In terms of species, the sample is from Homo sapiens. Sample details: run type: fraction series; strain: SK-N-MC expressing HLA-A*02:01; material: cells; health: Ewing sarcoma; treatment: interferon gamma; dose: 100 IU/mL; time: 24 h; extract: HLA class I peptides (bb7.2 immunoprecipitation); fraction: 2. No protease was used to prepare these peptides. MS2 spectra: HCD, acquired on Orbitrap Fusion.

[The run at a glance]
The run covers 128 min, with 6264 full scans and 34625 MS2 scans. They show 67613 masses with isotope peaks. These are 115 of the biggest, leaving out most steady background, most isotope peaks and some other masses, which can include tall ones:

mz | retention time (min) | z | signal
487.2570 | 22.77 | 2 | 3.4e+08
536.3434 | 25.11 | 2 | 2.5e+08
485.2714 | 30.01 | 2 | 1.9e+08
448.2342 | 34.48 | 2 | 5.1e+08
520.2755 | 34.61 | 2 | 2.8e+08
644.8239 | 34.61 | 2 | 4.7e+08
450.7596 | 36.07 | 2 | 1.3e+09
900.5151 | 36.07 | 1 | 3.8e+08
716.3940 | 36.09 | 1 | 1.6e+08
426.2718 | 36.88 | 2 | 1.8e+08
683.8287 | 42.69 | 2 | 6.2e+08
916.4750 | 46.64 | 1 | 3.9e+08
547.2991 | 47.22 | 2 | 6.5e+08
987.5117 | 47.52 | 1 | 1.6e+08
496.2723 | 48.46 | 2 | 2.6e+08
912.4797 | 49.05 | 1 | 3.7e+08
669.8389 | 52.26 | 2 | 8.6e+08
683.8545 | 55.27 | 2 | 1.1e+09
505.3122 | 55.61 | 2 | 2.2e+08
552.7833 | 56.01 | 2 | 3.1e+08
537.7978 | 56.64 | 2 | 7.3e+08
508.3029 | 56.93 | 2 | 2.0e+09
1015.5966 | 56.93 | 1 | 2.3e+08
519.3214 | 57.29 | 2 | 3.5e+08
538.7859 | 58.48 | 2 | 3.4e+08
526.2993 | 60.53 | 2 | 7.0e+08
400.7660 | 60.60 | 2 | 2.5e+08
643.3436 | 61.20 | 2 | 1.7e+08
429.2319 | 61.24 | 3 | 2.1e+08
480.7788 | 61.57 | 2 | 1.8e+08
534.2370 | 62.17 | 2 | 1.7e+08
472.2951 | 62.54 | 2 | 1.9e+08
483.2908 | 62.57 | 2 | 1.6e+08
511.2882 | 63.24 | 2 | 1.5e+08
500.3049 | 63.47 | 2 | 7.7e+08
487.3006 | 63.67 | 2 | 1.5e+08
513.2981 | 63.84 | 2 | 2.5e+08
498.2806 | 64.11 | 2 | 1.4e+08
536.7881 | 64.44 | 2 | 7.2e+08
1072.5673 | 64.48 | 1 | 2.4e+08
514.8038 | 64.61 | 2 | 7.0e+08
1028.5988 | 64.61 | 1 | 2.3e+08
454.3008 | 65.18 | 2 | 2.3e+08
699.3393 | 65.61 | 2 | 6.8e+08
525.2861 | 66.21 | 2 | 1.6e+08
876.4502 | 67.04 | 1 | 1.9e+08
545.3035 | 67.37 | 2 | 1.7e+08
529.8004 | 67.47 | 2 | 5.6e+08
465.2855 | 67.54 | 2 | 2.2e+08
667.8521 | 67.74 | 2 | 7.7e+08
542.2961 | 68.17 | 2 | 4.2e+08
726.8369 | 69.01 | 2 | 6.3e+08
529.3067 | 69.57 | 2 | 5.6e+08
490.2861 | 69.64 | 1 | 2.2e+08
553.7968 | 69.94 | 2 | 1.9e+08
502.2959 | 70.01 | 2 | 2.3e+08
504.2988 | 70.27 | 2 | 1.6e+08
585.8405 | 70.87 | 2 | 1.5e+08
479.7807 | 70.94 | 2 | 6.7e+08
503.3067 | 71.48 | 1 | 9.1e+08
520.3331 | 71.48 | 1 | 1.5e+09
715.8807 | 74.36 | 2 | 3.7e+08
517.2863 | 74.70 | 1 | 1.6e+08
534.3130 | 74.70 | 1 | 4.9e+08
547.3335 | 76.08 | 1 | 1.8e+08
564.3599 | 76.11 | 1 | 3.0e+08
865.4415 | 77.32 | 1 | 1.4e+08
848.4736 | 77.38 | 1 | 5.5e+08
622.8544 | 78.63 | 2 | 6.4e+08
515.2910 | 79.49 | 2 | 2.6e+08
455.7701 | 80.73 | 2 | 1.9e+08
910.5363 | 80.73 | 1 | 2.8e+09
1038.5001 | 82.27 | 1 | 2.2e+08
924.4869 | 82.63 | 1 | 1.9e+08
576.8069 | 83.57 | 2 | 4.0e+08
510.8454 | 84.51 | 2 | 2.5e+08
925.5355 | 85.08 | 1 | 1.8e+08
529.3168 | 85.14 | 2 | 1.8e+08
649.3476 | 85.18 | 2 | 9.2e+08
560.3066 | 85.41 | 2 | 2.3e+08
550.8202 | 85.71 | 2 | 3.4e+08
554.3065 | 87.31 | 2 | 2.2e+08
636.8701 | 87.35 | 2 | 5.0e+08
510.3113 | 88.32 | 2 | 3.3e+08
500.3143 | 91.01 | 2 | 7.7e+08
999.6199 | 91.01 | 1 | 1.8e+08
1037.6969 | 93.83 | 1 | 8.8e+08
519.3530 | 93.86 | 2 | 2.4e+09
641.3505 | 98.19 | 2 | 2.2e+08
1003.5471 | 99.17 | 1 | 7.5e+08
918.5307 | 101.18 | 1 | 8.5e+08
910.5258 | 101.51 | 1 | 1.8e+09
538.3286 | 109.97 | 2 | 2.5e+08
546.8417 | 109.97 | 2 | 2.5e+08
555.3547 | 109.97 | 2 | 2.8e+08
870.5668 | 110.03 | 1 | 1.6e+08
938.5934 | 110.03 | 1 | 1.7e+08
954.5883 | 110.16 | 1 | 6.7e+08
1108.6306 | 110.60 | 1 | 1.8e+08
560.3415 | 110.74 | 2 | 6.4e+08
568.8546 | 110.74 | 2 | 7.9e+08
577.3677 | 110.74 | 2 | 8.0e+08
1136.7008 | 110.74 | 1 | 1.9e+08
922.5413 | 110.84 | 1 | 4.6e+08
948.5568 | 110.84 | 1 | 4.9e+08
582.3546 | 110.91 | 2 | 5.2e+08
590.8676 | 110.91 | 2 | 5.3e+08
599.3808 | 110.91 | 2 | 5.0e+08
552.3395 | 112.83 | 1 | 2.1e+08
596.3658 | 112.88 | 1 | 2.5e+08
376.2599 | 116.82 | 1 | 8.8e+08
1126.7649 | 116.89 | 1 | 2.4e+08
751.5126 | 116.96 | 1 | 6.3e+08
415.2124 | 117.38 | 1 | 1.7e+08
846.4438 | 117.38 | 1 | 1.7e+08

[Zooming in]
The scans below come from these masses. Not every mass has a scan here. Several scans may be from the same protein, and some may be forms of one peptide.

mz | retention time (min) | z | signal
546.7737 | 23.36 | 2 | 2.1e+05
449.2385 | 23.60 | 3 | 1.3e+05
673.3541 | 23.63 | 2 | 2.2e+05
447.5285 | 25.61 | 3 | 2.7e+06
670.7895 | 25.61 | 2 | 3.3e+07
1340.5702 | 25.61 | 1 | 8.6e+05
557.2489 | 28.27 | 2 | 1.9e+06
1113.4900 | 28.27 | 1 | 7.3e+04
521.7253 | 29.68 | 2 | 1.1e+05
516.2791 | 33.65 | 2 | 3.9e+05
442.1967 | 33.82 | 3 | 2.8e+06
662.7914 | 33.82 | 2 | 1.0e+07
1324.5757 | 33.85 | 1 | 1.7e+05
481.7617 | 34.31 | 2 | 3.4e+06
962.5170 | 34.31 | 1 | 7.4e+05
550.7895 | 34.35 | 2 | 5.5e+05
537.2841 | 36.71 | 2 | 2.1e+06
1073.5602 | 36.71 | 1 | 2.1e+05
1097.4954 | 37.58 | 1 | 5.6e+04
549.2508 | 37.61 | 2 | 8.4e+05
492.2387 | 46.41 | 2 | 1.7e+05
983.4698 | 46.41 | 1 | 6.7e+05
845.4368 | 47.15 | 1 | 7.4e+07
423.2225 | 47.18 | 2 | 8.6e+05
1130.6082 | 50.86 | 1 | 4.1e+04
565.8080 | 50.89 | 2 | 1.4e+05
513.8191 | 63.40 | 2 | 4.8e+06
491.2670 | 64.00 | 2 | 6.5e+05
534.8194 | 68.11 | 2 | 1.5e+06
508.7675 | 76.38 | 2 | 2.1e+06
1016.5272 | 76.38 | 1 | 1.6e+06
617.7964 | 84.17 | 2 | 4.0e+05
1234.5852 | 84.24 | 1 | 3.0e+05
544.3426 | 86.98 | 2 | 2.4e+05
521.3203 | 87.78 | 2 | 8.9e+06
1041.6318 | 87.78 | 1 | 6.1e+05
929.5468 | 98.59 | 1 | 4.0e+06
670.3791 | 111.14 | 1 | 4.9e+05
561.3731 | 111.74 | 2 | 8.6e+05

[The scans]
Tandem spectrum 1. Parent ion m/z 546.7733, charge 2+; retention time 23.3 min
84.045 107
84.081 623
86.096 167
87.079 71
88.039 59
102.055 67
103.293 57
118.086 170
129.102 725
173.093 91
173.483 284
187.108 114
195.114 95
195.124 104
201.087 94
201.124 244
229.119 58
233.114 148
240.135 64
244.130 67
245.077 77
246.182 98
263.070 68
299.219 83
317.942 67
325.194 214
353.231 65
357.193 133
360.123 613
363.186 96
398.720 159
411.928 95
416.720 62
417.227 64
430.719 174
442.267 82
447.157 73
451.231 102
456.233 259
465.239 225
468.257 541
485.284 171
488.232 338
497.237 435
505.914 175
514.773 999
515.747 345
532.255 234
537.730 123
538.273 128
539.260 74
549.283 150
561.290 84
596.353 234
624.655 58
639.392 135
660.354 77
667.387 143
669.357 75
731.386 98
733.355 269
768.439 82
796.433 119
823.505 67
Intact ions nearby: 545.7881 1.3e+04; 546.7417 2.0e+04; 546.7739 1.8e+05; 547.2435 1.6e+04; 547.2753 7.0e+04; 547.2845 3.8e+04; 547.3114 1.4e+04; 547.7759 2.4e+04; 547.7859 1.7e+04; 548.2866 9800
Annotation:
m/z 118.086: y1+
m/z 233.114: y2+
m/z 561.290: y5+
m/z 417.227: b3+
m/z 532.255: b4+
m/z 660.354: b5+
m/z 731.386: b6+
m/z 430.719: b7++
m/z 488.232: b8++
m/z 353.231: b3-CH4SO+
m/z 468.257: b4-CH4SO+
m/z 596.353: b5-CH4SO+
m/z 667.387: b6-CH4SO+
m/z 357.193: b6-H2O++
m/z 796.433: b7-CH4SO+
m/z 514.773: precursor-CH4SO++
m/z 84.045: E-H2O immonium
m/z 84.081: K-NH3 immonium
m/z 86.096: L/I immonium
m/z 88.039: D immonium
m/z 102.055: E immonium
Candidate: RM[+15.9949]IDKAEDV, probable, 90%
From: Patatin-like phospholipase domain-containing protein 6 (PNPLA6, Q8IY17)

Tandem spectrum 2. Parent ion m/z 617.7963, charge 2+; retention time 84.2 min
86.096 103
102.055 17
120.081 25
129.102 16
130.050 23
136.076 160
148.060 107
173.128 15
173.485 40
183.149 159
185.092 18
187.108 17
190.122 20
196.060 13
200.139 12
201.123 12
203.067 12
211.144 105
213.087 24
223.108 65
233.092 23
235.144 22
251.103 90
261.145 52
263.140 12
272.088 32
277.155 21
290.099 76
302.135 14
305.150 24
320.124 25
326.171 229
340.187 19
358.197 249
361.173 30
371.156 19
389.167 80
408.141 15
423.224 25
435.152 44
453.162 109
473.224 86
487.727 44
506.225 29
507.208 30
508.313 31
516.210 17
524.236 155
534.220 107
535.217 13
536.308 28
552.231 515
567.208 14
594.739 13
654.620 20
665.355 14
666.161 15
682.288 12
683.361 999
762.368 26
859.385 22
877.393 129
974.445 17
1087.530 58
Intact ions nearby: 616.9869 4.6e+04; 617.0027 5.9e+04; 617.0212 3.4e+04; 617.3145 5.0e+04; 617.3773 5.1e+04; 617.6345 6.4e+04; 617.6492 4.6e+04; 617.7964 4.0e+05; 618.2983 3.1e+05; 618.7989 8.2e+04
Annotation:
m/z 148.060: y1+
m/z 261.145: y2+
m/z 358.197: y3+
m/z 473.224: y4+
m/z 683.361: y6+
m/z 251.103: b2+
m/z 453.162: b4+
m/z 552.231: b5+
m/z 762.368: b7+
m/z 877.393: b8+
m/z 974.445: b9+
m/z 1087.530: b10+
m/z 130.050: y1-H2O+
m/z 340.187: y3-H2O+
m/z 665.355: y6-H2O+
m/z 233.092: b2-H2O+
m/z 320.124: b3-H2O+
m/z 435.152: b4-H2O+
m/z 534.220: b5-H2O+
m/z 859.385: b8-H2O+
m/z 223.108: a2+
m/z 524.236: a5+
m/z 183.149: PL-CO internal
m/z 185.092: DP-CO internal
m/z 203.067: SD internal
m/z 211.144: PL internal
m/z 213.087: DP internal
m/z 272.088: SSD-H2O internal
m/z 290.099: SSD internal
m/z 302.135: SDV internal
m/z 326.171: PLD internal
m/z 389.167: SSDV internal
m/z 423.224: PLDP internal
m/z 536.308: PLDPL internal
m/z 86.096: L/I immonium
m/z 102.055: E immonium
m/z 136.076: Y immonium
Candidate: YSSDVPLDPLE, secure, 99%
From: Junction plakoglobin (JUP, P14923)

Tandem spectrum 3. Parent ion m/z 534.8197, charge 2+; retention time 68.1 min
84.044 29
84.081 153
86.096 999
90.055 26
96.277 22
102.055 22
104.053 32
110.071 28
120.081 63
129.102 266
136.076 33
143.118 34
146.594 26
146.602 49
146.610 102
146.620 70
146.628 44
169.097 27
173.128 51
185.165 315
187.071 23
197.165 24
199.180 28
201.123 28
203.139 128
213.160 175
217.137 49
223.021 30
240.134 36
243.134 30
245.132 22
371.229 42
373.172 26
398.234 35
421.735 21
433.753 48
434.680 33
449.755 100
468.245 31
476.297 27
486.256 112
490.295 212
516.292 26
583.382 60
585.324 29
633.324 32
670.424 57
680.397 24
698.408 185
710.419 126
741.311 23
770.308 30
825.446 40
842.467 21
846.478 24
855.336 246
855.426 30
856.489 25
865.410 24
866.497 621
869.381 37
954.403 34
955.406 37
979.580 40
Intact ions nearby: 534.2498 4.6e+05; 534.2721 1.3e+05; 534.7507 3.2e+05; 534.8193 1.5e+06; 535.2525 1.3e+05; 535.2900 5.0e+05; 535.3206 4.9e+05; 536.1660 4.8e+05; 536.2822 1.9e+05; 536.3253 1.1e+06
Annotation:
m/z 90.055: y1+
m/z 203.139: y2+
m/z 371.229: y4+
m/z 486.256: y5+
m/z 583.382: b5+
m/z 698.408: b6+
m/z 398.234: b7++
m/z 866.497: b8+
m/z 433.753: b8++
m/z 979.580: b9+
m/z 490.295: b9++
m/z 468.245: y5-H2O+
m/z 680.397: b6-H2O+
m/z 169.097: PA internal
m/z 185.165: VL-CO internal
m/z 213.160: VL internal
m/z 243.134: LE internal
m/z 84.044: E-H2O immonium
m/z 84.081: K-NH3 immonium
m/z 86.096: L/I immonium
m/z 102.055: E immonium
Candidate: KVLELDPALA, secure, 99%
From: AH receptor-interacting protein (AIP, O00170)

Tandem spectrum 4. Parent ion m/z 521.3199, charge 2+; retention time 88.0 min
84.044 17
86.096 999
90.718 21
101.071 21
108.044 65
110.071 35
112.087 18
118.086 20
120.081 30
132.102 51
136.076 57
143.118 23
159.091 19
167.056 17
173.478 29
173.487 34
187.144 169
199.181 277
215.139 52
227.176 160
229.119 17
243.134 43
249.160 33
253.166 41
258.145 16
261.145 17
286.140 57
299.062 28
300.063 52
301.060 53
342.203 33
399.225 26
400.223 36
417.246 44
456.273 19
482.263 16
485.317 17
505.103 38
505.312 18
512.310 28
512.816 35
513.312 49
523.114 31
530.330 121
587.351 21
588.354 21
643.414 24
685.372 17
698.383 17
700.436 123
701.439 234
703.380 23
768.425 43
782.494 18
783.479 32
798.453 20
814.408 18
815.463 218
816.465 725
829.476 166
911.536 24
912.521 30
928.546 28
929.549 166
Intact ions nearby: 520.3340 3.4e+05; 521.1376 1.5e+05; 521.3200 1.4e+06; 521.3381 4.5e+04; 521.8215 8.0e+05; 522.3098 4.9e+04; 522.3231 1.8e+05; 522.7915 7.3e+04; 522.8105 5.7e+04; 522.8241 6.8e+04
Annotation:
m/z 132.102: y1+
m/z 261.145: y2+
m/z 417.246: y3+
m/z 530.330: y4+
m/z 643.414: y5+
m/z 700.436: y6+
m/z 815.463: y7+
m/z 928.546: y8+
m/z 227.176: b2+
m/z 342.203: b3+
m/z 399.225: b4+
m/z 512.310: b5+
m/z 243.134: y2-H2O+
m/z 400.223: y3-NH3+
m/z 199.181: a2+
m/z 229.119: LD internal
m/z 286.140: LDG internal
m/z 84.044: E-H2O immonium
m/z 86.096: L/I immonium
m/z 112.087: R-NH3 immonium
Candidate: ILDGIIREL, secure, 99%
From: Bromodomain and WD repeat-containing protein 3 (BRWD3, Q6RI45)

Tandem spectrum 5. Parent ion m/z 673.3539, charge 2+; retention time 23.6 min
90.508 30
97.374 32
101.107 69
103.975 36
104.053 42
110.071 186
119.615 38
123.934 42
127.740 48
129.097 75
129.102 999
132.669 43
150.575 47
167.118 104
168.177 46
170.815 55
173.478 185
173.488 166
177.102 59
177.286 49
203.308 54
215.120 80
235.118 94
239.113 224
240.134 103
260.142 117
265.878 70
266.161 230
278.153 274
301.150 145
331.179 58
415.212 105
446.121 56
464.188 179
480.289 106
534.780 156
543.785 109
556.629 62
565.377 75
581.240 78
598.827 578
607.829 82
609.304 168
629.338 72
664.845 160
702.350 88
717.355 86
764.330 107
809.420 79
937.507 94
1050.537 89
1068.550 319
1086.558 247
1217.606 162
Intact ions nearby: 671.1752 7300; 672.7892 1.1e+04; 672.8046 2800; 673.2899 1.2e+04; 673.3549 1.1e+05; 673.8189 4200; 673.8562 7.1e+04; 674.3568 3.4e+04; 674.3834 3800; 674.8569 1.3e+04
Annotation:
m/z 278.153: y2+
m/z 415.212: y3+
m/z 629.338: y5+
m/z 1086.558: y9+
m/z 543.785: y9++
m/z 1217.606: y10+
m/z 609.304: y10++
m/z 260.142: b2+
m/z 331.179: b3+
m/z 717.355: b6+
m/z 1068.550: b9+
m/z 534.780: b9++
m/z 598.827: b10++
m/z 1050.537: b9-H2O+
m/z 101.107: a1+
m/z 664.845: precursor-NH3++
m/z 239.113: TH internal
m/z 266.161: HK internal
m/z 480.289: KLTH internal
m/z 104.053: M immonium
m/z 110.071: H immonium
Candidate: KMAEEKLTHKM, secure, 99%
From: Stathmin (STMN1, P16949)

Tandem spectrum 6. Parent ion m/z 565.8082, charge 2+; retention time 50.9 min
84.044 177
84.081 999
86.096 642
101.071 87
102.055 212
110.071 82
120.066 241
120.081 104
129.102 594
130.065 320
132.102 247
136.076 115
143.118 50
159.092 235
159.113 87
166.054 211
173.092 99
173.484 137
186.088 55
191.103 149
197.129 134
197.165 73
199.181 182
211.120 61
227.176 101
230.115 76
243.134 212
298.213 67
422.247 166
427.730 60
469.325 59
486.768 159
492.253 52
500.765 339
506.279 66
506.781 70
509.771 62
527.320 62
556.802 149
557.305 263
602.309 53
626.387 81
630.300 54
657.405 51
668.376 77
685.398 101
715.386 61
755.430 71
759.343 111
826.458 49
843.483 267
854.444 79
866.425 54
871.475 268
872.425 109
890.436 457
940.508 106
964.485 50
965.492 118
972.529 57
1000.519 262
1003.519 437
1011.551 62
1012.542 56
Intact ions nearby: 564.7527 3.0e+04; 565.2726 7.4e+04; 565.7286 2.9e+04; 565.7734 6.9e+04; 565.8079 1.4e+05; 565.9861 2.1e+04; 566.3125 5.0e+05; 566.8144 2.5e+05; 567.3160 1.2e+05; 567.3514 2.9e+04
Annotation:
m/z 120.066: y1+
m/z 191.103: y2+
m/z 227.176: b2+
m/z 298.213: b3+
m/z 527.320: b5+
m/z 626.387: b6+
m/z 755.430: b7+
m/z 940.508: b9+
m/z 1011.551: b10+
m/z 102.055: y1-H2O+
m/z 173.092: y2-H2O+
m/z 199.181: a2+
m/z 556.802: precursor-H2O++
m/z 84.044: E-H2O immonium
m/z 86.096: L/I immonium
m/z 101.071: Q immonium
Candidate: LLATQVEGQAT, secure, 99%
From: Junction plakoglobin (JUP, P14923)
Likely interfering peptide: KLARESWEL, charge 2, m/z 566.31; its peaks: y1+ 132.102, b4+ 469.325, b6+ 685.398, b7+ 871.475, y7+ 890.436, b8+ 1000.519, y8+ 1003.519

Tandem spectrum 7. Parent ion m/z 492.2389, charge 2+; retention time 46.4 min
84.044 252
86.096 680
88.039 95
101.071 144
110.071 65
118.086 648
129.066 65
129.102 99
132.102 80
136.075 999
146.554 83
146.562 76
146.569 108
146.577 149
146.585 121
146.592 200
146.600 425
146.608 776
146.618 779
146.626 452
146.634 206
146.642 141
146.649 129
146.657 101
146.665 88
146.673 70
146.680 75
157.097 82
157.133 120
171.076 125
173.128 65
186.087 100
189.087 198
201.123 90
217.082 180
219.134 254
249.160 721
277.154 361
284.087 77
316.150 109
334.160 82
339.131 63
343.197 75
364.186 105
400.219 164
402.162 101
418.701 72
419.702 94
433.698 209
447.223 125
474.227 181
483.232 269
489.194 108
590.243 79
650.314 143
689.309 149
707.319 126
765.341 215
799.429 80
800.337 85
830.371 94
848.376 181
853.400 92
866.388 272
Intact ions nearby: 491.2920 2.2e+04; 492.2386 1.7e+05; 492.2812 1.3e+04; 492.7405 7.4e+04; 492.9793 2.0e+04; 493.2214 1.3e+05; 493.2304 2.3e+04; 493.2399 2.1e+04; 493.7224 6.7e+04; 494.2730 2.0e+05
Annotation:
m/z 118.086: y1+
m/z 219.134: y2+
m/z 334.160: y3+
m/z 707.319: y7+
m/z 277.154: b2+
m/z 364.186: b3+
m/z 650.314: b6+
m/z 765.341: b7+
m/z 866.388: b8+
m/z 201.123: y2-H2O+
m/z 316.150: y3-H2O+
m/z 689.309: y7-H2O+
m/z 447.223: b4-H2O+
m/z 848.376: b8-H2O+
m/z 249.160: a2+
m/z 483.232: precursor-H2O++
m/z 171.076: ST-H2O internal
m/z 186.087: GQ internal
m/z 189.087: ST internal
m/z 217.082: DT internal
m/z 402.162: TGQD internal
m/z 84.044: Q-NH3 immonium
m/z 86.096: L/I immonium
m/z 88.039: D immonium
m/z 101.071: Q immonium
m/z 136.075: Y immonium
Candidate: YLSTGQDTV, secure, 99%
From: Signal transducing adapter molecule 2 (STAM2, O75886)

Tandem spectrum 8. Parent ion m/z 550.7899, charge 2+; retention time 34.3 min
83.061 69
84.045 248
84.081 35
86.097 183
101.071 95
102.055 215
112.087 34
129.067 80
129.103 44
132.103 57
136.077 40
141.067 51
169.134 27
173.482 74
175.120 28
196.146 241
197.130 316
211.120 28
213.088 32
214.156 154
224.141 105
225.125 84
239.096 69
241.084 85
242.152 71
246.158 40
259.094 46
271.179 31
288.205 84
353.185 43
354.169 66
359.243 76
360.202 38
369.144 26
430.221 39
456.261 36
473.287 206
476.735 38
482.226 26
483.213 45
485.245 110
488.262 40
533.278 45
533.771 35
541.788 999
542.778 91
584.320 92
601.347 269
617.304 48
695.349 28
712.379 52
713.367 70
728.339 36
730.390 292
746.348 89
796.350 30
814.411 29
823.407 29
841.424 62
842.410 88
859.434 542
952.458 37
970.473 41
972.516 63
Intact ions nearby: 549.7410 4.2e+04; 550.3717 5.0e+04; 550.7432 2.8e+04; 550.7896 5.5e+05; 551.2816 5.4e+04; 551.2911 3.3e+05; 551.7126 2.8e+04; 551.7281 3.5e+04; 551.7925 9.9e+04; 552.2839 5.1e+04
Annotation:
m/z 132.103: y1+
m/z 288.205: y2+
m/z 359.243: y3+
m/z 473.287: y4+
m/z 601.347: y5+
m/z 730.390: y6+
m/z 859.434: y7+
m/z 430.221: y7++
m/z 972.516: y8+
m/z 242.152: b2+
m/z 485.245: b8++
m/z 271.179: y2-NH3+
m/z 456.261: y4-NH3+
m/z 584.320: y5-NH3+
m/z 712.379: y6-H2O+
m/z 713.367: y6-NH3+
m/z 841.424: y7-H2O+
m/z 842.410: y7-NH3+
m/z 224.141: b2-H2O+
m/z 225.125: b2-NH3+
m/z 353.185: b3-H2O+
m/z 354.169: b3-NH3+
m/z 482.226: b4-H2O+
m/z 483.213: b4-NH3+
m/z 796.350: b7-NH3+
m/z 952.458: b8-NH3+
m/z 476.735: b8-NH3++
m/z 101.071: a1+
m/z 214.156: a2+
m/z 541.788: precursor-H2O++
m/z 241.084: EE-H2O internal
m/z 259.094: EE internal
m/z 84.045: E-H2O immonium
m/z 86.097: L/I immonium
m/z 102.055: E immonium
m/z 112.087: R-NH3 immonium
Candidate: QLEEQNARL, secure, 99%
From: Dynactin subunit 1 (DCTN1, Q14203)

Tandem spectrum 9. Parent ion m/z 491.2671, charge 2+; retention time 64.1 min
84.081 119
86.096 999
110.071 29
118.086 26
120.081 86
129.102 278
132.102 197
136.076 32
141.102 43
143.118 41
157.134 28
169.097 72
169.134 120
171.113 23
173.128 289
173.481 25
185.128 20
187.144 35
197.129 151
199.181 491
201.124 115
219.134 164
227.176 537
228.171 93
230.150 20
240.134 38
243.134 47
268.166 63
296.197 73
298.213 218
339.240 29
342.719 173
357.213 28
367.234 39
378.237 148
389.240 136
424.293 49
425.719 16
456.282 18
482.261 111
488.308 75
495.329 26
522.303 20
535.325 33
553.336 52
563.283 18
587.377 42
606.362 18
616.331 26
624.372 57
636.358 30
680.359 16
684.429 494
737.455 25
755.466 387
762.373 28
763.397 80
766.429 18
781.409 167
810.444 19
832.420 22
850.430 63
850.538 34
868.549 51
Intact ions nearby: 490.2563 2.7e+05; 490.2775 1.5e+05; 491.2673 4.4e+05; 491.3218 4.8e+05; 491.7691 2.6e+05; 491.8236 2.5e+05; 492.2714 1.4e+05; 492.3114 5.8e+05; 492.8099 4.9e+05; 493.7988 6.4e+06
Annotation:
m/z 132.102: y1+
m/z 219.134: y2+
m/z 680.359: y6+
m/z 781.409: y7+
m/z 201.124: b2+
m/z 616.331: b6+
m/z 763.397: b7+
m/z 850.430: b8+
m/z 425.719: b8++
m/z 832.420: b8-H2O+
m/z 173.128: a2+
m/z 482.261: precursor-H2O++
m/z 84.081: K-NH3 immonium
m/z 86.096: L/I immonium
m/z 120.081: F immonium
Candidate: SLTKDAFSL, favoured, 80% or anything else, outside chance, 20%
From: Bridge-like lipid transfer protein family member 3A (BLTP3A, Q6BDS2), if the peptide is right
Likely interfering peptide: ILAPVVKEI, charge 2, m/z 491.32; its peaks: b2+ 227.176, b3+ 298.213, y3+ 389.240, y4+ 488.308, y5+ 587.377, y6+ 684.429, y7+ 755.466, b8+ 850.538, y8+ 868.549

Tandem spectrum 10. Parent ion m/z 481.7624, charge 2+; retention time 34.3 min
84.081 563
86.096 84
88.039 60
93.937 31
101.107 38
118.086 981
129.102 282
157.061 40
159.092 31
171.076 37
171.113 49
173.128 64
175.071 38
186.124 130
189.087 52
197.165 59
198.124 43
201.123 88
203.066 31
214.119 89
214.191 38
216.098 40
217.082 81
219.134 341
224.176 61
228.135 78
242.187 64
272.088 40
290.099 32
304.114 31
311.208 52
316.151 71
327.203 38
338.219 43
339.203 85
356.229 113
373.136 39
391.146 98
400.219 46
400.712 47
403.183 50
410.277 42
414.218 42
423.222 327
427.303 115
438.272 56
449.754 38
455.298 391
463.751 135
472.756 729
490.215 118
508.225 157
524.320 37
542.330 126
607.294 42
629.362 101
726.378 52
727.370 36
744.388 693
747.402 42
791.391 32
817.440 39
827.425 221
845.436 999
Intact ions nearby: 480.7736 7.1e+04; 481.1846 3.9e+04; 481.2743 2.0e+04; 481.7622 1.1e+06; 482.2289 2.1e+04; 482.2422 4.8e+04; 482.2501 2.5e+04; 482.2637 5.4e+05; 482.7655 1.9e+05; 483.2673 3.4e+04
Annotation:
m/z 118.086: y1+
m/z 219.134: y2+
m/z 508.225: y5+
m/z 607.294: y6+
m/z 242.187: b2+
m/z 356.229: b3+
m/z 455.298: b4+
m/z 542.330: b5+
m/z 629.362: b6+
m/z 744.388: b7+
m/z 845.436: b8+
m/z 423.222: b8++
m/z 201.123: y2-H2O+
m/z 316.151: y3-H2O+
m/z 403.183: y4-H2O+
m/z 490.215: y5-H2O+
m/z 224.176: b2-H2O+
m/z 338.219: b3-H2O+
m/z 339.203: b3-NH3+
m/z 438.272: b4-NH3+
m/z 524.320: b5-H2O+
m/z 726.378: b7-H2O+
m/z 827.425: b8-H2O+
m/z 414.218: b8-H2O++
m/z 101.107: a1+
m/z 214.191: a2+
m/z 427.303: a4+
m/z 817.440: a8+
m/z 472.756: precursor-H2O++
m/z 157.061: SS-H2O internal
m/z 175.071: SS internal
m/z 186.124: NV-CO internal
m/z 189.087: DT-CO internal
m/z 203.066: SD internal
m/z 214.119: NV internal
m/z 217.082: DT internal
m/z 228.135: LN internal
m/z 272.088: SSD-H2O internal
m/z 290.099: SSD internal
m/z 304.114: SDT internal
m/z 327.203: LNV internal
m/z 391.146: SSDT internal
m/z 84.081: K-NH3 immonium
m/z 86.096: L/I immonium
m/z 88.039: D immonium
Candidate: KLNVSSDTV, secure, 99%
From: COMM domain-containing protein 2 (COMMD2, Q86X83)

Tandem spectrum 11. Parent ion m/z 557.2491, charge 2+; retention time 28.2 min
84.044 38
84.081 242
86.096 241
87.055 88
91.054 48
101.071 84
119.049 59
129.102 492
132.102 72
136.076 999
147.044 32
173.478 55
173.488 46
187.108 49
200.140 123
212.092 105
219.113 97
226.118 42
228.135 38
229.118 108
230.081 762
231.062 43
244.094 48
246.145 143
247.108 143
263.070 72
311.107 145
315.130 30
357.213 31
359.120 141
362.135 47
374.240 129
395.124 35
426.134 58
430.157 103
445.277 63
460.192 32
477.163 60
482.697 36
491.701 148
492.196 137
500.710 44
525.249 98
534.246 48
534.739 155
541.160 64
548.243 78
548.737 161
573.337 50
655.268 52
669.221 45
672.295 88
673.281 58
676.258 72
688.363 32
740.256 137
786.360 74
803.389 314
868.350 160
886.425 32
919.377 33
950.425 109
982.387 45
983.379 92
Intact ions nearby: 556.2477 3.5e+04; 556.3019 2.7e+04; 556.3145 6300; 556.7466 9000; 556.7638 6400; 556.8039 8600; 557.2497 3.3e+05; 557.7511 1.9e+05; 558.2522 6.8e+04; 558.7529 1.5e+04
Annotation:
m/z 132.102: y1+
m/z 246.145: y2+
m/z 374.240: y3+
m/z 445.277: y4+
m/z 573.337: y5+
m/z 688.363: y6+
m/z 803.389: y7+
m/z 950.425: y8+
m/z 311.107: b2+
m/z 426.134: b3+
m/z 541.160: b4+
m/z 669.221: b5+
m/z 740.256: b6+
m/z 868.350: b7+
m/z 982.387: b8+
m/z 491.701: b8++
m/z 228.135: y2-H2O+
m/z 229.118: y2-NH3+
m/z 357.213: y3-NH3+
m/z 786.360: y7-NH3+
m/z 886.425: y8-CH4SO+
m/z 247.108: b2-CH4SO+
m/z 362.135: b3-CH4SO+
m/z 477.163: b4-CH4SO+
m/z 676.258: b6-CH4SO+
m/z 482.697: b8-H2O++
m/z 525.249: precursor-CH4SO++
m/z 548.243: precursor-H2O++
m/z 548.737: precursor-NH3++
m/z 200.140: AK internal
m/z 231.062: DD internal
m/z 244.094: DQ internal
m/z 263.070: M[+15.9949]D internal
m/z 315.130: DQA internal
m/z 359.120: DDQ internal
m/z 430.157: DDQA internal
m/z 84.044: Q-NH3 immonium
m/z 84.081: K-NH3 immonium
m/z 86.096: L/I immonium
m/z 87.055: N immonium
m/z 101.071: Q immonium
m/z 136.076: Y immonium
Candidate: YM[+15.9949]DDQAKNL, secure, 99%
From: Collagen alpha-2(V) chain (COL5A2, P05997)

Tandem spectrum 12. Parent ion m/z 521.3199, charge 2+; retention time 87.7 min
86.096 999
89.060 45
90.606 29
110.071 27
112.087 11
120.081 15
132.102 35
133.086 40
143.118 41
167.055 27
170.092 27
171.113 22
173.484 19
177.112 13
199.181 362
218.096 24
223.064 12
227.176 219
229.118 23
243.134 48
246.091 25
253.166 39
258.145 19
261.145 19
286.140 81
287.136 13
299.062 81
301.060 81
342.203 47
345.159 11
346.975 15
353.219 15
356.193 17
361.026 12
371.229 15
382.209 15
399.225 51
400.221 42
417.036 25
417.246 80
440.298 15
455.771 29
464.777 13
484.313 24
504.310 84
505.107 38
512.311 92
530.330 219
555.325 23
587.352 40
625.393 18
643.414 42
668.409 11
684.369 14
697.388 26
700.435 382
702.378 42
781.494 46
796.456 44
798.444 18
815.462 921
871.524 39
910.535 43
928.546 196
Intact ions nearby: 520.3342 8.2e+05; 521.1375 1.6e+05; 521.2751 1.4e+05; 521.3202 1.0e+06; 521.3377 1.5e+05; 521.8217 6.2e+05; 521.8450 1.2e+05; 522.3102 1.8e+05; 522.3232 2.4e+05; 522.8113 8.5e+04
Same precursor as scan 4 and at about the same time. Recurring here: scan 4's y1+, y2+, y3+, y4+, y5+, y6+, y7+ and y8+.
Annotation:
m/z 132.102: y1+
m/z 261.145: y2+
m/z 417.246: y3+
m/z 530.330: y4+
m/z 643.414: y5+
m/z 700.435: y6+
m/z 815.462: y7+
m/z 928.546: y8+
m/z 464.777: y8++
m/z 227.176: b2+
m/z 342.203: b3+
m/z 399.225: b4+
m/z 512.311: b5+
m/z 625.393: b6+
m/z 781.494: b7+
m/z 910.535: b8+
m/z 455.771: b8++
m/z 243.134: y2-H2O+
m/z 400.221: y3-NH3+
m/z 199.181: a2+
m/z 371.229: a4+
m/z 484.313: a5+
m/z 143.118: GI-CO internal
m/z 171.113: GI internal
m/z 229.118: LD internal
m/z 286.140: LDG internal
m/z 440.298: GIIR internal
m/z 86.096: L/I immonium
m/z 112.087: R-NH3 immonium
Candidate: ILDGIIREL, secure, 99%
From: Bromodomain and WD repeat-containing protein 3 (BRWD3, Q6RI45)

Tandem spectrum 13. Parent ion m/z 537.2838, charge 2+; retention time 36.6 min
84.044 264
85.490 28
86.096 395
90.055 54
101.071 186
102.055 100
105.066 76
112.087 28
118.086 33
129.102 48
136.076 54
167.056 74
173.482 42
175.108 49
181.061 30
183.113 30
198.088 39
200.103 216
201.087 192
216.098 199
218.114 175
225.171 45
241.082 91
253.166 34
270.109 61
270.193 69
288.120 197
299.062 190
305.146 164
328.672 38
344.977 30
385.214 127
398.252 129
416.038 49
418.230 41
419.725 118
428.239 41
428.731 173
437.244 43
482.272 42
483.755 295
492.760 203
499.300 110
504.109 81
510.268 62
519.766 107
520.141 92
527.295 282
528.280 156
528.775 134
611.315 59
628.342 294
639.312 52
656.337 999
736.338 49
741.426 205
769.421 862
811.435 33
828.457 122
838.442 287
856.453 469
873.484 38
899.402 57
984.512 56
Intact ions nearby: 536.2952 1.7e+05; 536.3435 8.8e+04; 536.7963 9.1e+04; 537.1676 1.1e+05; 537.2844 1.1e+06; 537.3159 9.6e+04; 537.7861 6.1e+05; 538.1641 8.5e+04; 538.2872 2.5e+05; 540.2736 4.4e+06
Annotation:
m/z 90.055: y1+
m/z 218.114: y2+
m/z 305.146: y3+
m/z 418.230: y4+
m/z 270.193: b2+
m/z 398.252: b3+
m/z 527.295: b4+
m/z 656.337: b5+
m/z 328.672: b5++
m/z 769.421: b6+
m/z 385.214: b6++
m/z 856.453: b7+
m/z 428.731: b7++
m/z 984.512: b8+
m/z 492.760: b8++
m/z 200.103: y2-H2O+
m/z 201.087: y2-NH3+
m/z 288.120: y3-NH3+
m/z 253.166: b2-NH3+
m/z 510.268: b4-NH3+
m/z 639.312: b5-NH3+
m/z 838.442: b7-H2O+
m/z 419.725: b7-H2O++
m/z 483.755: b8-H2O++
m/z 499.300: a4+
m/z 628.342: a5+
m/z 741.426: a6+
m/z 828.457: a7+
m/z 528.280: precursor-H2O++
m/z 528.775: precursor-NH3++
m/z 198.088: SQ-H2O internal
m/z 216.098: SQ internal
m/z 84.044: E-H2O immonium
m/z 86.096: L/I immonium
m/z 101.071: Q immonium
m/z 102.055: E immonium
m/z 112.087: R-NH3 immonium
Candidate: RLQEELSQA, secure, 99%
From: Dynactin subunit 1 (DCTN1, Q14203)

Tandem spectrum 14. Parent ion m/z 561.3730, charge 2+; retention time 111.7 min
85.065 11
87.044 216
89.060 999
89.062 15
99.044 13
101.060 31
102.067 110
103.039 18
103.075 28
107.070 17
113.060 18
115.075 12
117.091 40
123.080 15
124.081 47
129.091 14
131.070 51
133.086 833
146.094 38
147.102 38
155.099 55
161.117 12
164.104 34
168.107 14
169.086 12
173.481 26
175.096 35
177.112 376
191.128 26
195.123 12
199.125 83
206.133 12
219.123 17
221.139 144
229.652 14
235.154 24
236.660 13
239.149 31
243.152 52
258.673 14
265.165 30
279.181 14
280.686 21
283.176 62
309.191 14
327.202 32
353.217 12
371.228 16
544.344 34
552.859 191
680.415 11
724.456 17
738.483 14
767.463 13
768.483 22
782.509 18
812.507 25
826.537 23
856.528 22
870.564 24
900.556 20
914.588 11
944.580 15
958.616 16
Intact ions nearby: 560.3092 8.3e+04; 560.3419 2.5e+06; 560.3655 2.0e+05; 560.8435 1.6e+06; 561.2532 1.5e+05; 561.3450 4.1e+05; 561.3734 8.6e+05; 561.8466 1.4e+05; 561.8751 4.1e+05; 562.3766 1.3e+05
Annotation: none made
Candidate: unidentified

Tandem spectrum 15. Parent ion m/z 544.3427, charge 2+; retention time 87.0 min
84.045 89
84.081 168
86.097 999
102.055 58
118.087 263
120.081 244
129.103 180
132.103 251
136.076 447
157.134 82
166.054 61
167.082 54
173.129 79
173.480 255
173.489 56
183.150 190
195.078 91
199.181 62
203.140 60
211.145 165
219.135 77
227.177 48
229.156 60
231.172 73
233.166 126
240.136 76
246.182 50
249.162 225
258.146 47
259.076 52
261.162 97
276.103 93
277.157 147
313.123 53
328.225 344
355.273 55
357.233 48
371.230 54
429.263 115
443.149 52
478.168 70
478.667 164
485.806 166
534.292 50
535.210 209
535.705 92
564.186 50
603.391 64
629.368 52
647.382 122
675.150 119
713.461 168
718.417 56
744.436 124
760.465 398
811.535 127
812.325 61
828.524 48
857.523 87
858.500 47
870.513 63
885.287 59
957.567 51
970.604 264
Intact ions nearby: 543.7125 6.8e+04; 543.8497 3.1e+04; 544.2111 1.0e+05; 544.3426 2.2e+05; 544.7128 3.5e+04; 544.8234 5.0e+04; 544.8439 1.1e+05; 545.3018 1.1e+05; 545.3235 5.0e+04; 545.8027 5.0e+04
Annotation:
m/z 118.087: y1+
m/z 231.172: y2+
m/z 328.225: y3+
m/z 811.535: y7+
m/z 277.157: b2+
m/z 534.292: b4+
m/z 647.382: b5+
m/z 760.465: b6+
m/z 857.523: b7+
m/z 429.263: b7++
m/z 970.604: b8+
m/z 485.806: b8++
m/z 629.368: b5-H2O+
m/z 249.162: a2+
m/z 183.150: IP-CO internal
m/z 199.181: II-CO internal
m/z 211.145: IP internal
m/z 227.177: II internal
m/z 240.136: EK-H2O internal
m/z 258.146: EK internal
m/z 355.273: KII internal
m/z 371.230: LEK internal
m/z 84.045: E-H2O immonium
m/z 84.081: K-NH3 immonium
m/z 86.097: L/I immonium
m/z 102.055: E immonium
m/z 136.076: Y immonium
Candidate: YLEKIIPLV, probable, 95%
From: Cullin-associated NEDD8-dissociated protein 1 (CAND1, Q86VP6)

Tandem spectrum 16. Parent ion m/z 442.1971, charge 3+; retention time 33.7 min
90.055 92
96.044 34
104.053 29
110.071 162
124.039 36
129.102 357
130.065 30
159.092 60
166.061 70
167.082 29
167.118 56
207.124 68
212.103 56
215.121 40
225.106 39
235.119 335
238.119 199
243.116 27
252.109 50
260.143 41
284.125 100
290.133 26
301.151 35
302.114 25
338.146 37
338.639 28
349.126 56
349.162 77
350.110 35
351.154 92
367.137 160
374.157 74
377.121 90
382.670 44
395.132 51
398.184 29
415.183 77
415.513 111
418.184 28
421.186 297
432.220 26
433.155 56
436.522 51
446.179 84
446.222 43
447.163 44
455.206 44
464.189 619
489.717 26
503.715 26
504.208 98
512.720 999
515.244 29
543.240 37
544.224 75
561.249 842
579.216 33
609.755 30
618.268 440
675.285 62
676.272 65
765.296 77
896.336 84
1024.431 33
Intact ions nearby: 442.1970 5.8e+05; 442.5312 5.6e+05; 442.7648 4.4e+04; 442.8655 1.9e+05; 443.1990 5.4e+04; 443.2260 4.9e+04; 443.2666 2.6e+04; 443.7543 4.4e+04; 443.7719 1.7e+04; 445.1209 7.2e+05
Annotation:
m/z 90.055: y1+
m/z 301.151: y3+
m/z 382.670: y7++
m/z 260.143: b2+
m/z 446.222: b3+
m/z 561.249: b4+
m/z 398.184: b6++
m/z 455.206: b7++
m/z 1024.431: b8+
m/z 512.720: b8++
m/z 618.268: b10++
m/z 284.125: y3-NH3+
m/z 374.157: y7-NH3++
m/z 243.116: b2-NH3+
m/z 543.240: b4-H2O+
m/z 544.224: b4-NH3+
m/z 503.715: b8-H2O++
m/z 504.208: b8-NH3++
m/z 609.755: b10-NH3++
m/z 436.522: precursor-NH3+++
m/z 207.124: PH-CO internal
m/z 212.103: PN internal
m/z 235.119: PH internal
m/z 252.109: HN internal
m/z 302.114: WD internal
m/z 349.162: PHN internal
m/z 367.137: HND internal
m/z 433.155: MWD internal
m/z 464.189: DPHN internal
m/z 675.285: PHNDPN internal
m/z 104.053: M immonium
m/z 110.071: H immonium
m/z 159.092: W immonium
Candidate: KMWDPHNDPNA, secure, 99%
From: U1 small nuclear ribonucleoprotein 70 kDa (SNRNP70, P08621)

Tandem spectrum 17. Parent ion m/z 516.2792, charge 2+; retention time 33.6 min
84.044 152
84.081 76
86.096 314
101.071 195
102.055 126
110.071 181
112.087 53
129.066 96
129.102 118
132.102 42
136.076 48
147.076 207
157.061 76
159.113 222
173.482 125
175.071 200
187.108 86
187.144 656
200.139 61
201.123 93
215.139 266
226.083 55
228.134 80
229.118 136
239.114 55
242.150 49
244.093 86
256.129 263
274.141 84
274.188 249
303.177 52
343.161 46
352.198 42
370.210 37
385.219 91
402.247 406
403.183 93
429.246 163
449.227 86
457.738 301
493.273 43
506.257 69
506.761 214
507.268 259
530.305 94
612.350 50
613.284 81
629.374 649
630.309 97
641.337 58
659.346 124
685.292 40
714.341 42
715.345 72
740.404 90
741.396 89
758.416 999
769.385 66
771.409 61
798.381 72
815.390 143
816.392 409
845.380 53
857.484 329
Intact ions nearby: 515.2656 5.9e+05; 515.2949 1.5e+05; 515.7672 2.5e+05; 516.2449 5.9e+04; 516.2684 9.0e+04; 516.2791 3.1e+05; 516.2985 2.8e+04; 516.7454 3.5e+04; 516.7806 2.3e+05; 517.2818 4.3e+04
Annotation:
m/z 274.188: y2+
m/z 402.247: y3+
m/z 629.374: y5+
m/z 758.416: y6+
m/z 857.484: y7+
m/z 429.246: y7++
m/z 175.071: b2+
m/z 274.141: b3+
m/z 403.183: b4+
m/z 630.309: b6+
m/z 457.738: b8++
m/z 385.219: y3-NH3+
m/z 612.350: y5-NH3+
m/z 740.404: y6-H2O+
m/z 741.396: y6-NH3+
m/z 157.061: b2-H2O+
m/z 256.129: b3-H2O+
m/z 613.284: b6-NH3+
m/z 449.227: b8-NH3++
m/z 147.076: a2+
m/z 507.268: precursor-H2O++
m/z 159.113: SV-CO internal
m/z 187.108: SV internal
m/z 200.139: NI-CO internal
m/z 201.123: VE-CO internal
m/z 226.083: EN-H2O internal
m/z 228.134: NI internal
m/z 229.118: VE internal
m/z 242.150: IQ internal
m/z 244.093: EN internal
m/z 343.161: VEN internal
m/z 84.044: E-H2O immonium
m/z 86.096: L/I immonium
m/z 101.071: Q immonium
m/z 102.055: E immonium
m/z 112.087: R-NH3 immonium
Candidate: SSVENIQRV, secure, 99%
From: Junction plakoglobin (JUP, P14923)

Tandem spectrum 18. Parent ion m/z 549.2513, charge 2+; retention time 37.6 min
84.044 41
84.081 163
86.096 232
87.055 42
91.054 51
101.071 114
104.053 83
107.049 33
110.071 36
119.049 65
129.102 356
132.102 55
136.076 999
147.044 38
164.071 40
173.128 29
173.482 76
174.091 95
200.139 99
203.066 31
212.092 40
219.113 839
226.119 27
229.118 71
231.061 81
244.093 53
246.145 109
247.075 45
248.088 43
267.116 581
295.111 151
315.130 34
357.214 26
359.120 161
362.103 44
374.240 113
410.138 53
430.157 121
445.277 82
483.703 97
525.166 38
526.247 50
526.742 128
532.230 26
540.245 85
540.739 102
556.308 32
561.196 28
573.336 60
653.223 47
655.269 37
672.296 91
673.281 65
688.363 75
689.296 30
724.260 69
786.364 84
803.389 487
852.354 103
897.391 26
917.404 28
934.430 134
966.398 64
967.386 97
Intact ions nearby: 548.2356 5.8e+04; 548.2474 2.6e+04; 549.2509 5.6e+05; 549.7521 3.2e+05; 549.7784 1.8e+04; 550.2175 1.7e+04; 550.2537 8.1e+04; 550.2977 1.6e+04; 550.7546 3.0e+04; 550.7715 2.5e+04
Relative to scan 11, the neutral mass is about 16.00 Da lighter. Shared peaks include that scan's y1+, y2+, y3+, y4+, y5+, y6+ and y7+. Moved by the same mass: that scan's b2+ to 295.111, b3+ to 410.138, b4+ to 525.166, b5+ to 653.223, b6+ to 724.260.
Annotation:
m/z 132.102: y1+
m/z 246.145: y2+
m/z 374.240: y3+
m/z 445.277: y4+
m/z 573.336: y5+
m/z 688.363: y6+
m/z 803.389: y7+
m/z 934.430: y8+
m/z 295.111: b2+
m/z 410.138: b3+
m/z 525.166: b4+
m/z 653.223: b5+
m/z 724.260: b6+
m/z 852.354: b7+
m/z 966.398: b8+
m/z 483.703: b8++
m/z 229.118: y2-NH3+
m/z 357.214: y3-NH3+
m/z 556.308: y5-NH3+
m/z 786.364: y7-NH3+
m/z 917.404: y8-NH3+
m/z 267.116: a2+
m/z 540.245: precursor-H2O++
m/z 540.739: precursor-NH3++
m/z 200.139: AK internal
m/z 203.066: DD-CO internal
m/z 231.061: DD internal
m/z 244.093: DQ internal
m/z 247.075: MD internal
m/z 315.130: DQA internal
m/z 359.120: DDQ internal
m/z 362.103: MDD internal
m/z 430.157: DDQA internal
m/z 84.044: Q-NH3 immonium
m/z 84.081: K-NH3 immonium
m/z 86.096: L/I immonium
m/z 87.055: N immonium
m/z 101.071: Q immonium
m/z 104.053: M immonium
m/z 136.076: Y immonium
Candidate: YMDDQAKNL, secure, 99%
From: Collagen alpha-2(V) chain (COL5A2, P05997)

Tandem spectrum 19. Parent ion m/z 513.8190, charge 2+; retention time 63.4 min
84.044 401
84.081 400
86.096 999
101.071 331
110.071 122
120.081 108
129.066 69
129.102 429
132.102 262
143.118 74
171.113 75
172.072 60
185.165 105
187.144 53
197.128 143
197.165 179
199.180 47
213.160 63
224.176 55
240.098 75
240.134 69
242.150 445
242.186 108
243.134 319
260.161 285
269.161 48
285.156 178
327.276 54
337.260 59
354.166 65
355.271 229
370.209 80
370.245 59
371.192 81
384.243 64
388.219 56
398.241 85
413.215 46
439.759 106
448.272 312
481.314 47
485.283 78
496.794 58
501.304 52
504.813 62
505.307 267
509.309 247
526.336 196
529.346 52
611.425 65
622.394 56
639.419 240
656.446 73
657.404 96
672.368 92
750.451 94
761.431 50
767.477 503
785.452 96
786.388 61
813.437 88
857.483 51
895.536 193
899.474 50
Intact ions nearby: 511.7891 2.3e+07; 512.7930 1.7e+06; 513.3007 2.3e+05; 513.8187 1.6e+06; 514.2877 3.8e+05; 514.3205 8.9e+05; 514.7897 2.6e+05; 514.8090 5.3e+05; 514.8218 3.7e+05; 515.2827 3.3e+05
Annotation:
m/z 132.102: y1+
m/z 260.161: y2+
m/z 388.219: y3+
m/z 501.304: y4+
m/z 672.368: y6+
m/z 785.452: y7+
m/z 242.186: b2+
m/z 355.271: b3+
m/z 526.336: b5+
m/z 639.419: b6+
m/z 767.477: b7+
m/z 384.243: b7++
m/z 895.536: b8+
m/z 448.272: b8++
m/z 242.150: y2-H2O+
m/z 243.134: y2-NH3+
m/z 370.209: y3-H2O+
m/z 371.192: y3-NH3+
m/z 224.176: b2-H2O+
m/z 337.260: b3-H2O+
m/z 509.309: b5-NH3+
m/z 622.394: b6-NH3+
m/z 750.451: b7-NH3+
m/z 439.759: b8-NH3++
m/z 327.276: a3+
m/z 611.425: a6+
m/z 504.813: precursor-H2O++
m/z 505.307: precursor-NH3++
m/z 143.118: LG-CO internal
m/z 171.113: LG internal
m/z 172.072: GN internal
m/z 285.156: LGN internal
m/z 398.241: ILGN internal
m/z 413.215: GNLQ internal
m/z 84.044: Q-NH3 immonium
m/z 84.081: K-NH3 immonium
m/z 86.096: L/I immonium
m/z 101.071: Q immonium
Candidate: KILGNLQQL, secure, 99%
From: Patatin-like phospholipase domain-containing protein 6 (PNPLA6, Q8IY17)

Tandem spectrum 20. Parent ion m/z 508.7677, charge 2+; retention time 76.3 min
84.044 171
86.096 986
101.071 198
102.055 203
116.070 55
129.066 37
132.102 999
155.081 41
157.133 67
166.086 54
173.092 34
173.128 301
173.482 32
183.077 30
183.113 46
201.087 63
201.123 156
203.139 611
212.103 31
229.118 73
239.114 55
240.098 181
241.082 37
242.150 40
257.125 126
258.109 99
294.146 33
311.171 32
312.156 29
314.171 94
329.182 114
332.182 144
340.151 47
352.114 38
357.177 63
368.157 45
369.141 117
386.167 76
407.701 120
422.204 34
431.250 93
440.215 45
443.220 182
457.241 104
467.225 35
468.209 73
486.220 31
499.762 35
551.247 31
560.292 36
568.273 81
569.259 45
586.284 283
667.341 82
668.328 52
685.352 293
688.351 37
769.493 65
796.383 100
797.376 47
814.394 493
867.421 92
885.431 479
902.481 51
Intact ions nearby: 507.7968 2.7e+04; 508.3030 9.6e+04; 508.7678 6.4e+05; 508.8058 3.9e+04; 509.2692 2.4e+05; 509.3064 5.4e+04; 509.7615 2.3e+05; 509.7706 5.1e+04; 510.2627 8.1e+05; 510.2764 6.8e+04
Annotation:
m/z 132.102: y1+
m/z 203.139: y2+
m/z 332.182: y3+
m/z 431.250: y4+
m/z 560.292: y5+
m/z 688.351: y6+
m/z 201.123: b2+
m/z 329.182: b3+
m/z 457.241: b4+
m/z 586.284: b5+
m/z 685.352: b6+
m/z 814.394: b7+
m/z 885.431: b8+
m/z 314.171: y3-H2O+
m/z 183.113: b2-H2O+
m/z 311.171: b3-H2O+
m/z 312.156: b3-NH3+
m/z 440.215: b4-NH3+
m/z 568.273: b5-H2O+
m/z 569.259: b5-NH3+
m/z 667.341: b6-H2O+
m/z 668.328: b6-NH3+
m/z 796.383: b7-H2O+
m/z 867.421: b8-H2O+
m/z 173.128: a2+
m/z 499.762: precursor-H2O++
m/z 173.092: EA-CO internal
m/z 183.077: EA-H2O internal
m/z 201.087: EA internal
m/z 229.118: EV internal
m/z 240.098: QE-H2O internal
m/z 242.150: LQ internal
m/z 257.125: QQ internal
m/z 258.109: QE internal
m/z 357.177: QEV internal
m/z 368.157: QQE-H2O internal
m/z 386.167: QQE internal
m/z 486.220: QEVE internal
m/z 84.044: E-H2O immonium
m/z 86.096: L/I immonium
m/z 101.071: Q immonium
m/z 102.055: E immonium
Candidate: SLQQEVEAL, secure, 99%
From: Dynactin subunit 1 (DCTN1, Q14203)

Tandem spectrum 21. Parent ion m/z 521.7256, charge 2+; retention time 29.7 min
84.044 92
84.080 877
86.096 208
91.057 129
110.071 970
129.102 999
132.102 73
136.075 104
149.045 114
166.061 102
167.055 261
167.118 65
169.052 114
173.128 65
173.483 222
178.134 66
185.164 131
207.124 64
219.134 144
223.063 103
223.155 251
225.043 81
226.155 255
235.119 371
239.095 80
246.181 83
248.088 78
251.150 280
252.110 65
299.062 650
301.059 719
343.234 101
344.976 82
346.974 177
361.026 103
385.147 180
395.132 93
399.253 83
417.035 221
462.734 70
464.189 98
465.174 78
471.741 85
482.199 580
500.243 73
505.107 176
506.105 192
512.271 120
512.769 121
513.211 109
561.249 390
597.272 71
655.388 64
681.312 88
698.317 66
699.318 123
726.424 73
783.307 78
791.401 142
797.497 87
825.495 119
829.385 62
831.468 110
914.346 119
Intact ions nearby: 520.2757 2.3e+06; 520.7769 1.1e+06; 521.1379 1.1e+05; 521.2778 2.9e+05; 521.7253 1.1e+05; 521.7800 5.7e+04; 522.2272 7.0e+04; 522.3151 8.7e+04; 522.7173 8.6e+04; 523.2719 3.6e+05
Annotation:
m/z 248.088: y2+
m/z 385.147: y3+
m/z 482.199: y4+
m/z 783.307: y6+
m/z 914.346: y7+
m/z 561.249: b4+
m/z 464.189: y4-H2O+
m/z 465.174: y4-NH3+
m/z 513.211: precursor-NH3++
m/z 84.080: K-NH3 immonium
m/z 110.071: H immonium
Candidate: KMWDPHND, secure, 99%
From: U1 small nuclear ribonucleoprotein 70 kDa (SNRNP70, P08621)

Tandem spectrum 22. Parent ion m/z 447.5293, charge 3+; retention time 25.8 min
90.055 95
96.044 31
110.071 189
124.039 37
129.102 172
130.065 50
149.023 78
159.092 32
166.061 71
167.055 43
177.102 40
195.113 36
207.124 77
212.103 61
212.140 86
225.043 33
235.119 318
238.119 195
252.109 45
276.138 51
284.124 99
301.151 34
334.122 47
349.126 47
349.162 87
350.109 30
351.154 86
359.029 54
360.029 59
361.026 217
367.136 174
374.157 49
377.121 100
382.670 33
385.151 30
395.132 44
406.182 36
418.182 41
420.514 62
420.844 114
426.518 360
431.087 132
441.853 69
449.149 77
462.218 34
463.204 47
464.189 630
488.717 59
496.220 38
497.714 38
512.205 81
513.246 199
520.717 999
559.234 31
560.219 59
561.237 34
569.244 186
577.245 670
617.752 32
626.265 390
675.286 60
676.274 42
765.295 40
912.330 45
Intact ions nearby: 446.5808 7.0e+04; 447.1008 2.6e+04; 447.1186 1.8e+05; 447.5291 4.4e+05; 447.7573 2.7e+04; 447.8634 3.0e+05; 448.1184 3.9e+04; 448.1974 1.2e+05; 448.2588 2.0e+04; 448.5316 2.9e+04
Relative to scan 16, the neutral mass is about 16.00 Da heavier. Recurring here: scan 16's y1+, y3+ and y7++. Shifted by that mass, divided by the ion's charge: scan 16's b2+ to 276.138, b3+ to 462.218, b4+ to 577.245, b6++ to 406.182, b7++ to 463.204.
Annotation:
m/z 90.055: y1+
m/z 301.151: y3+
m/z 382.670: y7++
m/z 276.138: b2+
m/z 462.218: b3+
m/z 577.245: b4+
m/z 406.182: b6++
m/z 463.204: b7++
m/z 520.717: b8++
m/z 569.244: b9++
m/z 626.265: b10++
m/z 284.124: y3-NH3+
m/z 374.157: y7-NH3++
m/z 212.140: b2-CH4SO+
m/z 513.246: b4-CH4SO+
m/z 559.234: b4-H2O+
m/z 560.219: b4-NH3+
m/z 617.752: b10-NH3++
m/z 441.853: precursor-NH3+++
m/z 207.124: PH-CO internal
m/z 212.103: PN internal
m/z 235.119: PH internal
m/z 252.109: HN internal
m/z 334.122: M[+15.9949]W internal
m/z 349.162: PHN internal
m/z 367.136: HND internal
m/z 449.149: M[+15.9949]WD internal
m/z 464.189: DPHN internal
m/z 675.286: PHNDPN internal
m/z 110.071: H immonium
m/z 159.092: W immonium
Candidate: KM[+15.9949]WDPHNDPNA, secure, 99%
From: U1 small nuclear ribonucleoprotein 70 kDa (SNRNP70, P08621)

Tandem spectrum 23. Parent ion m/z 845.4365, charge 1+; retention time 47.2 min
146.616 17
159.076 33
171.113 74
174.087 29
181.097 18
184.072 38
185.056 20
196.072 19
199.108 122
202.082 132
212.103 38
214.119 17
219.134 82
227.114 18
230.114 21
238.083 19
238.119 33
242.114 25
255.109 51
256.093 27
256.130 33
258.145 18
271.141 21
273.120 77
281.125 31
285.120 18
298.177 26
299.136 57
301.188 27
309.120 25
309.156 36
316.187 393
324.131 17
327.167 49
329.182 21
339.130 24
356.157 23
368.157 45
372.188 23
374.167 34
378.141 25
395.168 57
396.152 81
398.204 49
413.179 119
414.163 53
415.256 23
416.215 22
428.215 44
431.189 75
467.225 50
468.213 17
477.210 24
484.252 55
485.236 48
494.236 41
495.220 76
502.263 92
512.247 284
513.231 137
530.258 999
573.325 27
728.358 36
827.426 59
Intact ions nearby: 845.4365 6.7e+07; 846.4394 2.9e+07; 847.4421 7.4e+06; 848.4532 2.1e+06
Annotation:
m/z 219.134: y2+
m/z 316.187: y3+
m/z 415.256: y4+
m/z 573.325: y6+
m/z 202.082: b2+
m/z 273.120: b3+
m/z 374.167: b4+
m/z 431.189: b5+
m/z 530.258: b6+
m/z 728.358: b8+
m/z 298.177: y3-H2O+
m/z 356.157: b4-H2O+
m/z 413.179: b5-H2O+
m/z 414.163: b5-NH3+
m/z 512.247: b6-H2O+
m/z 513.231: b6-NH3+
m/z 174.087: a2+
m/z 502.263: a6+
m/z 827.426: precursor-H2O+
m/z 159.076: SA internal
m/z 171.113: PT-CO internal
m/z 181.097: PT-H2O internal
m/z 199.108: PT internal
m/z 212.103: ATG-H2O internal
m/z 230.114: ATG internal
m/z 258.145: TGV internal
m/z 329.182: ATGV internal
Candidate: NSATGVPTV, secure, 99%
From: Polyadenylate-binding protein 1 (PABPC1, P11940) (or a close relative)

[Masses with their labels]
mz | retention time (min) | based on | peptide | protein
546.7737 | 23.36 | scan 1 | RM[+15.9949]IDKAEDV | PNPLA6
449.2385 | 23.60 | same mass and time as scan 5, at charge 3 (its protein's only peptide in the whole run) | KMAEEKLTHKM | STMN1 (rests on one peptide)
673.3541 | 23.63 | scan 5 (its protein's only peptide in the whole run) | KMAEEKLTHKM | STMN1 (rests on one peptide)
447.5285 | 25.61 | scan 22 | KM[+15.9949]WDPHNDPNA | SNRNP70
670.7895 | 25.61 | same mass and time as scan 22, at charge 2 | KM[+15.9949]WDPHNDPNA | SNRNP70
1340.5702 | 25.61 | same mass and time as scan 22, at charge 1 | KM[+15.9949]WDPHNDPNA | SNRNP70
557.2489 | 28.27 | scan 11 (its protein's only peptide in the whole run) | YM[+15.9949]DDQAKNL | COL5A2 (rests on one peptide)
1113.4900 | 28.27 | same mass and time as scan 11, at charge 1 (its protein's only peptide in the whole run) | YM[+15.9949]DDQAKNL | COL5A2 (rests on one peptide)
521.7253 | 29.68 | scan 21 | KMWDPHND | SNRNP70
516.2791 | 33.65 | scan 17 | SSVENIQRV | JUP
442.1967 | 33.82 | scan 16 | KMWDPHNDPNA | SNRNP70
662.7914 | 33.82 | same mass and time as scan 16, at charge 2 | KMWDPHNDPNA | SNRNP70
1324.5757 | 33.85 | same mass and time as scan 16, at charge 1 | KMWDPHNDPNA | SNRNP70
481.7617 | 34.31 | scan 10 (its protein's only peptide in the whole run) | KLNVSSDTV | COMMD2 (rests on one peptide)
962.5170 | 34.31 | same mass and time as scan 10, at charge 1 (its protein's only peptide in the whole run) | KLNVSSDTV | COMMD2 (rests on one peptide)
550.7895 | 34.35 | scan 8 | QLEEQNARL | DCTN1
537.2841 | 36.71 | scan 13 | RLQEELSQA | DCTN1
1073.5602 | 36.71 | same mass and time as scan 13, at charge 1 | RLQEELSQA | DCTN1
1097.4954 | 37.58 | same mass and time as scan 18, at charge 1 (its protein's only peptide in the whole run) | YMDDQAKNL | COL5A2 (rests on one peptide)
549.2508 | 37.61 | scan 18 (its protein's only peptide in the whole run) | YMDDQAKNL | COL5A2 (rests on one peptide)
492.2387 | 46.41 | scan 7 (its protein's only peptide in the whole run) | YLSTGQDTV | STAM2 (rests on one peptide)
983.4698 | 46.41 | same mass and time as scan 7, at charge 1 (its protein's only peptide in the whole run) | YLSTGQDTV | STAM2 (rests on one peptide)
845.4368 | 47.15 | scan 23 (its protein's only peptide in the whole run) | NSATGVPTV | PABPC1 (or a close relative) (rests on one peptide)
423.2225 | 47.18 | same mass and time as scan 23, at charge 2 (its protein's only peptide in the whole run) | NSATGVPTV | PABPC1 (or a close relative) (rests on one peptide)
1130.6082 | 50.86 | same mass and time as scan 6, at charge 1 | LLATQVEGQAT | JUP
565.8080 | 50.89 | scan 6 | LLATQVEGQAT | JUP
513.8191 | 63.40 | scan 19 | KILGNLQQL | PNPLA6
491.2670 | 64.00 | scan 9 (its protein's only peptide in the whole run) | SLTKDAFSL (uncertain) | BLTP3A, if the peptide is right (rests on one peptide)
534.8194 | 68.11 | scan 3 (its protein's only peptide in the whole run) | KVLELDPALA | AIP (rests on one peptide)
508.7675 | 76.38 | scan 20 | SLQQEVEAL | DCTN1
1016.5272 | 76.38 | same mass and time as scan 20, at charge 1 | SLQQEVEAL | DCTN1
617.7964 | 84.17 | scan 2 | YSSDVPLDPLE | JUP
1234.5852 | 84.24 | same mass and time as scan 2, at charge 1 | YSSDVPLDPLE | JUP
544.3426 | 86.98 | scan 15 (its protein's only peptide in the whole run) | YLEKIIPLV | CAND1 (rests on one peptide)
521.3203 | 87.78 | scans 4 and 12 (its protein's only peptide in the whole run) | ILDGIIREL | BRWD3 (rests on one peptide)
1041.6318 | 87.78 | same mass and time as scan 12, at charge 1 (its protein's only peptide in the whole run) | ILDGIIREL | BRWD3 (rests on one peptide)
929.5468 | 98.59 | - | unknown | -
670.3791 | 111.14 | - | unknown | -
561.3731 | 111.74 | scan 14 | unknown | -

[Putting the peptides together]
- Scans 1 and 19: 2 peptides of Patatin-like phospholipase domain-containing protein 6 (PNPLA6, Q8IY17). These scans cover residues 562-570 and 749-757 of its 1375 residues.
- Scans 2, 6 and 17: 3 peptides of Junction plakoglobin (JUP, P14923). These scans cover residues 101-111, 595-603 and 705-715 of its 745 residues.
- Scans 8, 13 and 20: 3 peptides of Dynactin subunit 1 (DCTN1, Q14203). These scans cover residues 320-328, 362-370 and 411-419 of its 1278 residues.
- Scans 16, 21 and 22: 2 peptides of U1 small nuclear ribonucleoprotein 70 kDa (SNRNP70, P08621). These scans cover residues 87-97 of its 437 residues.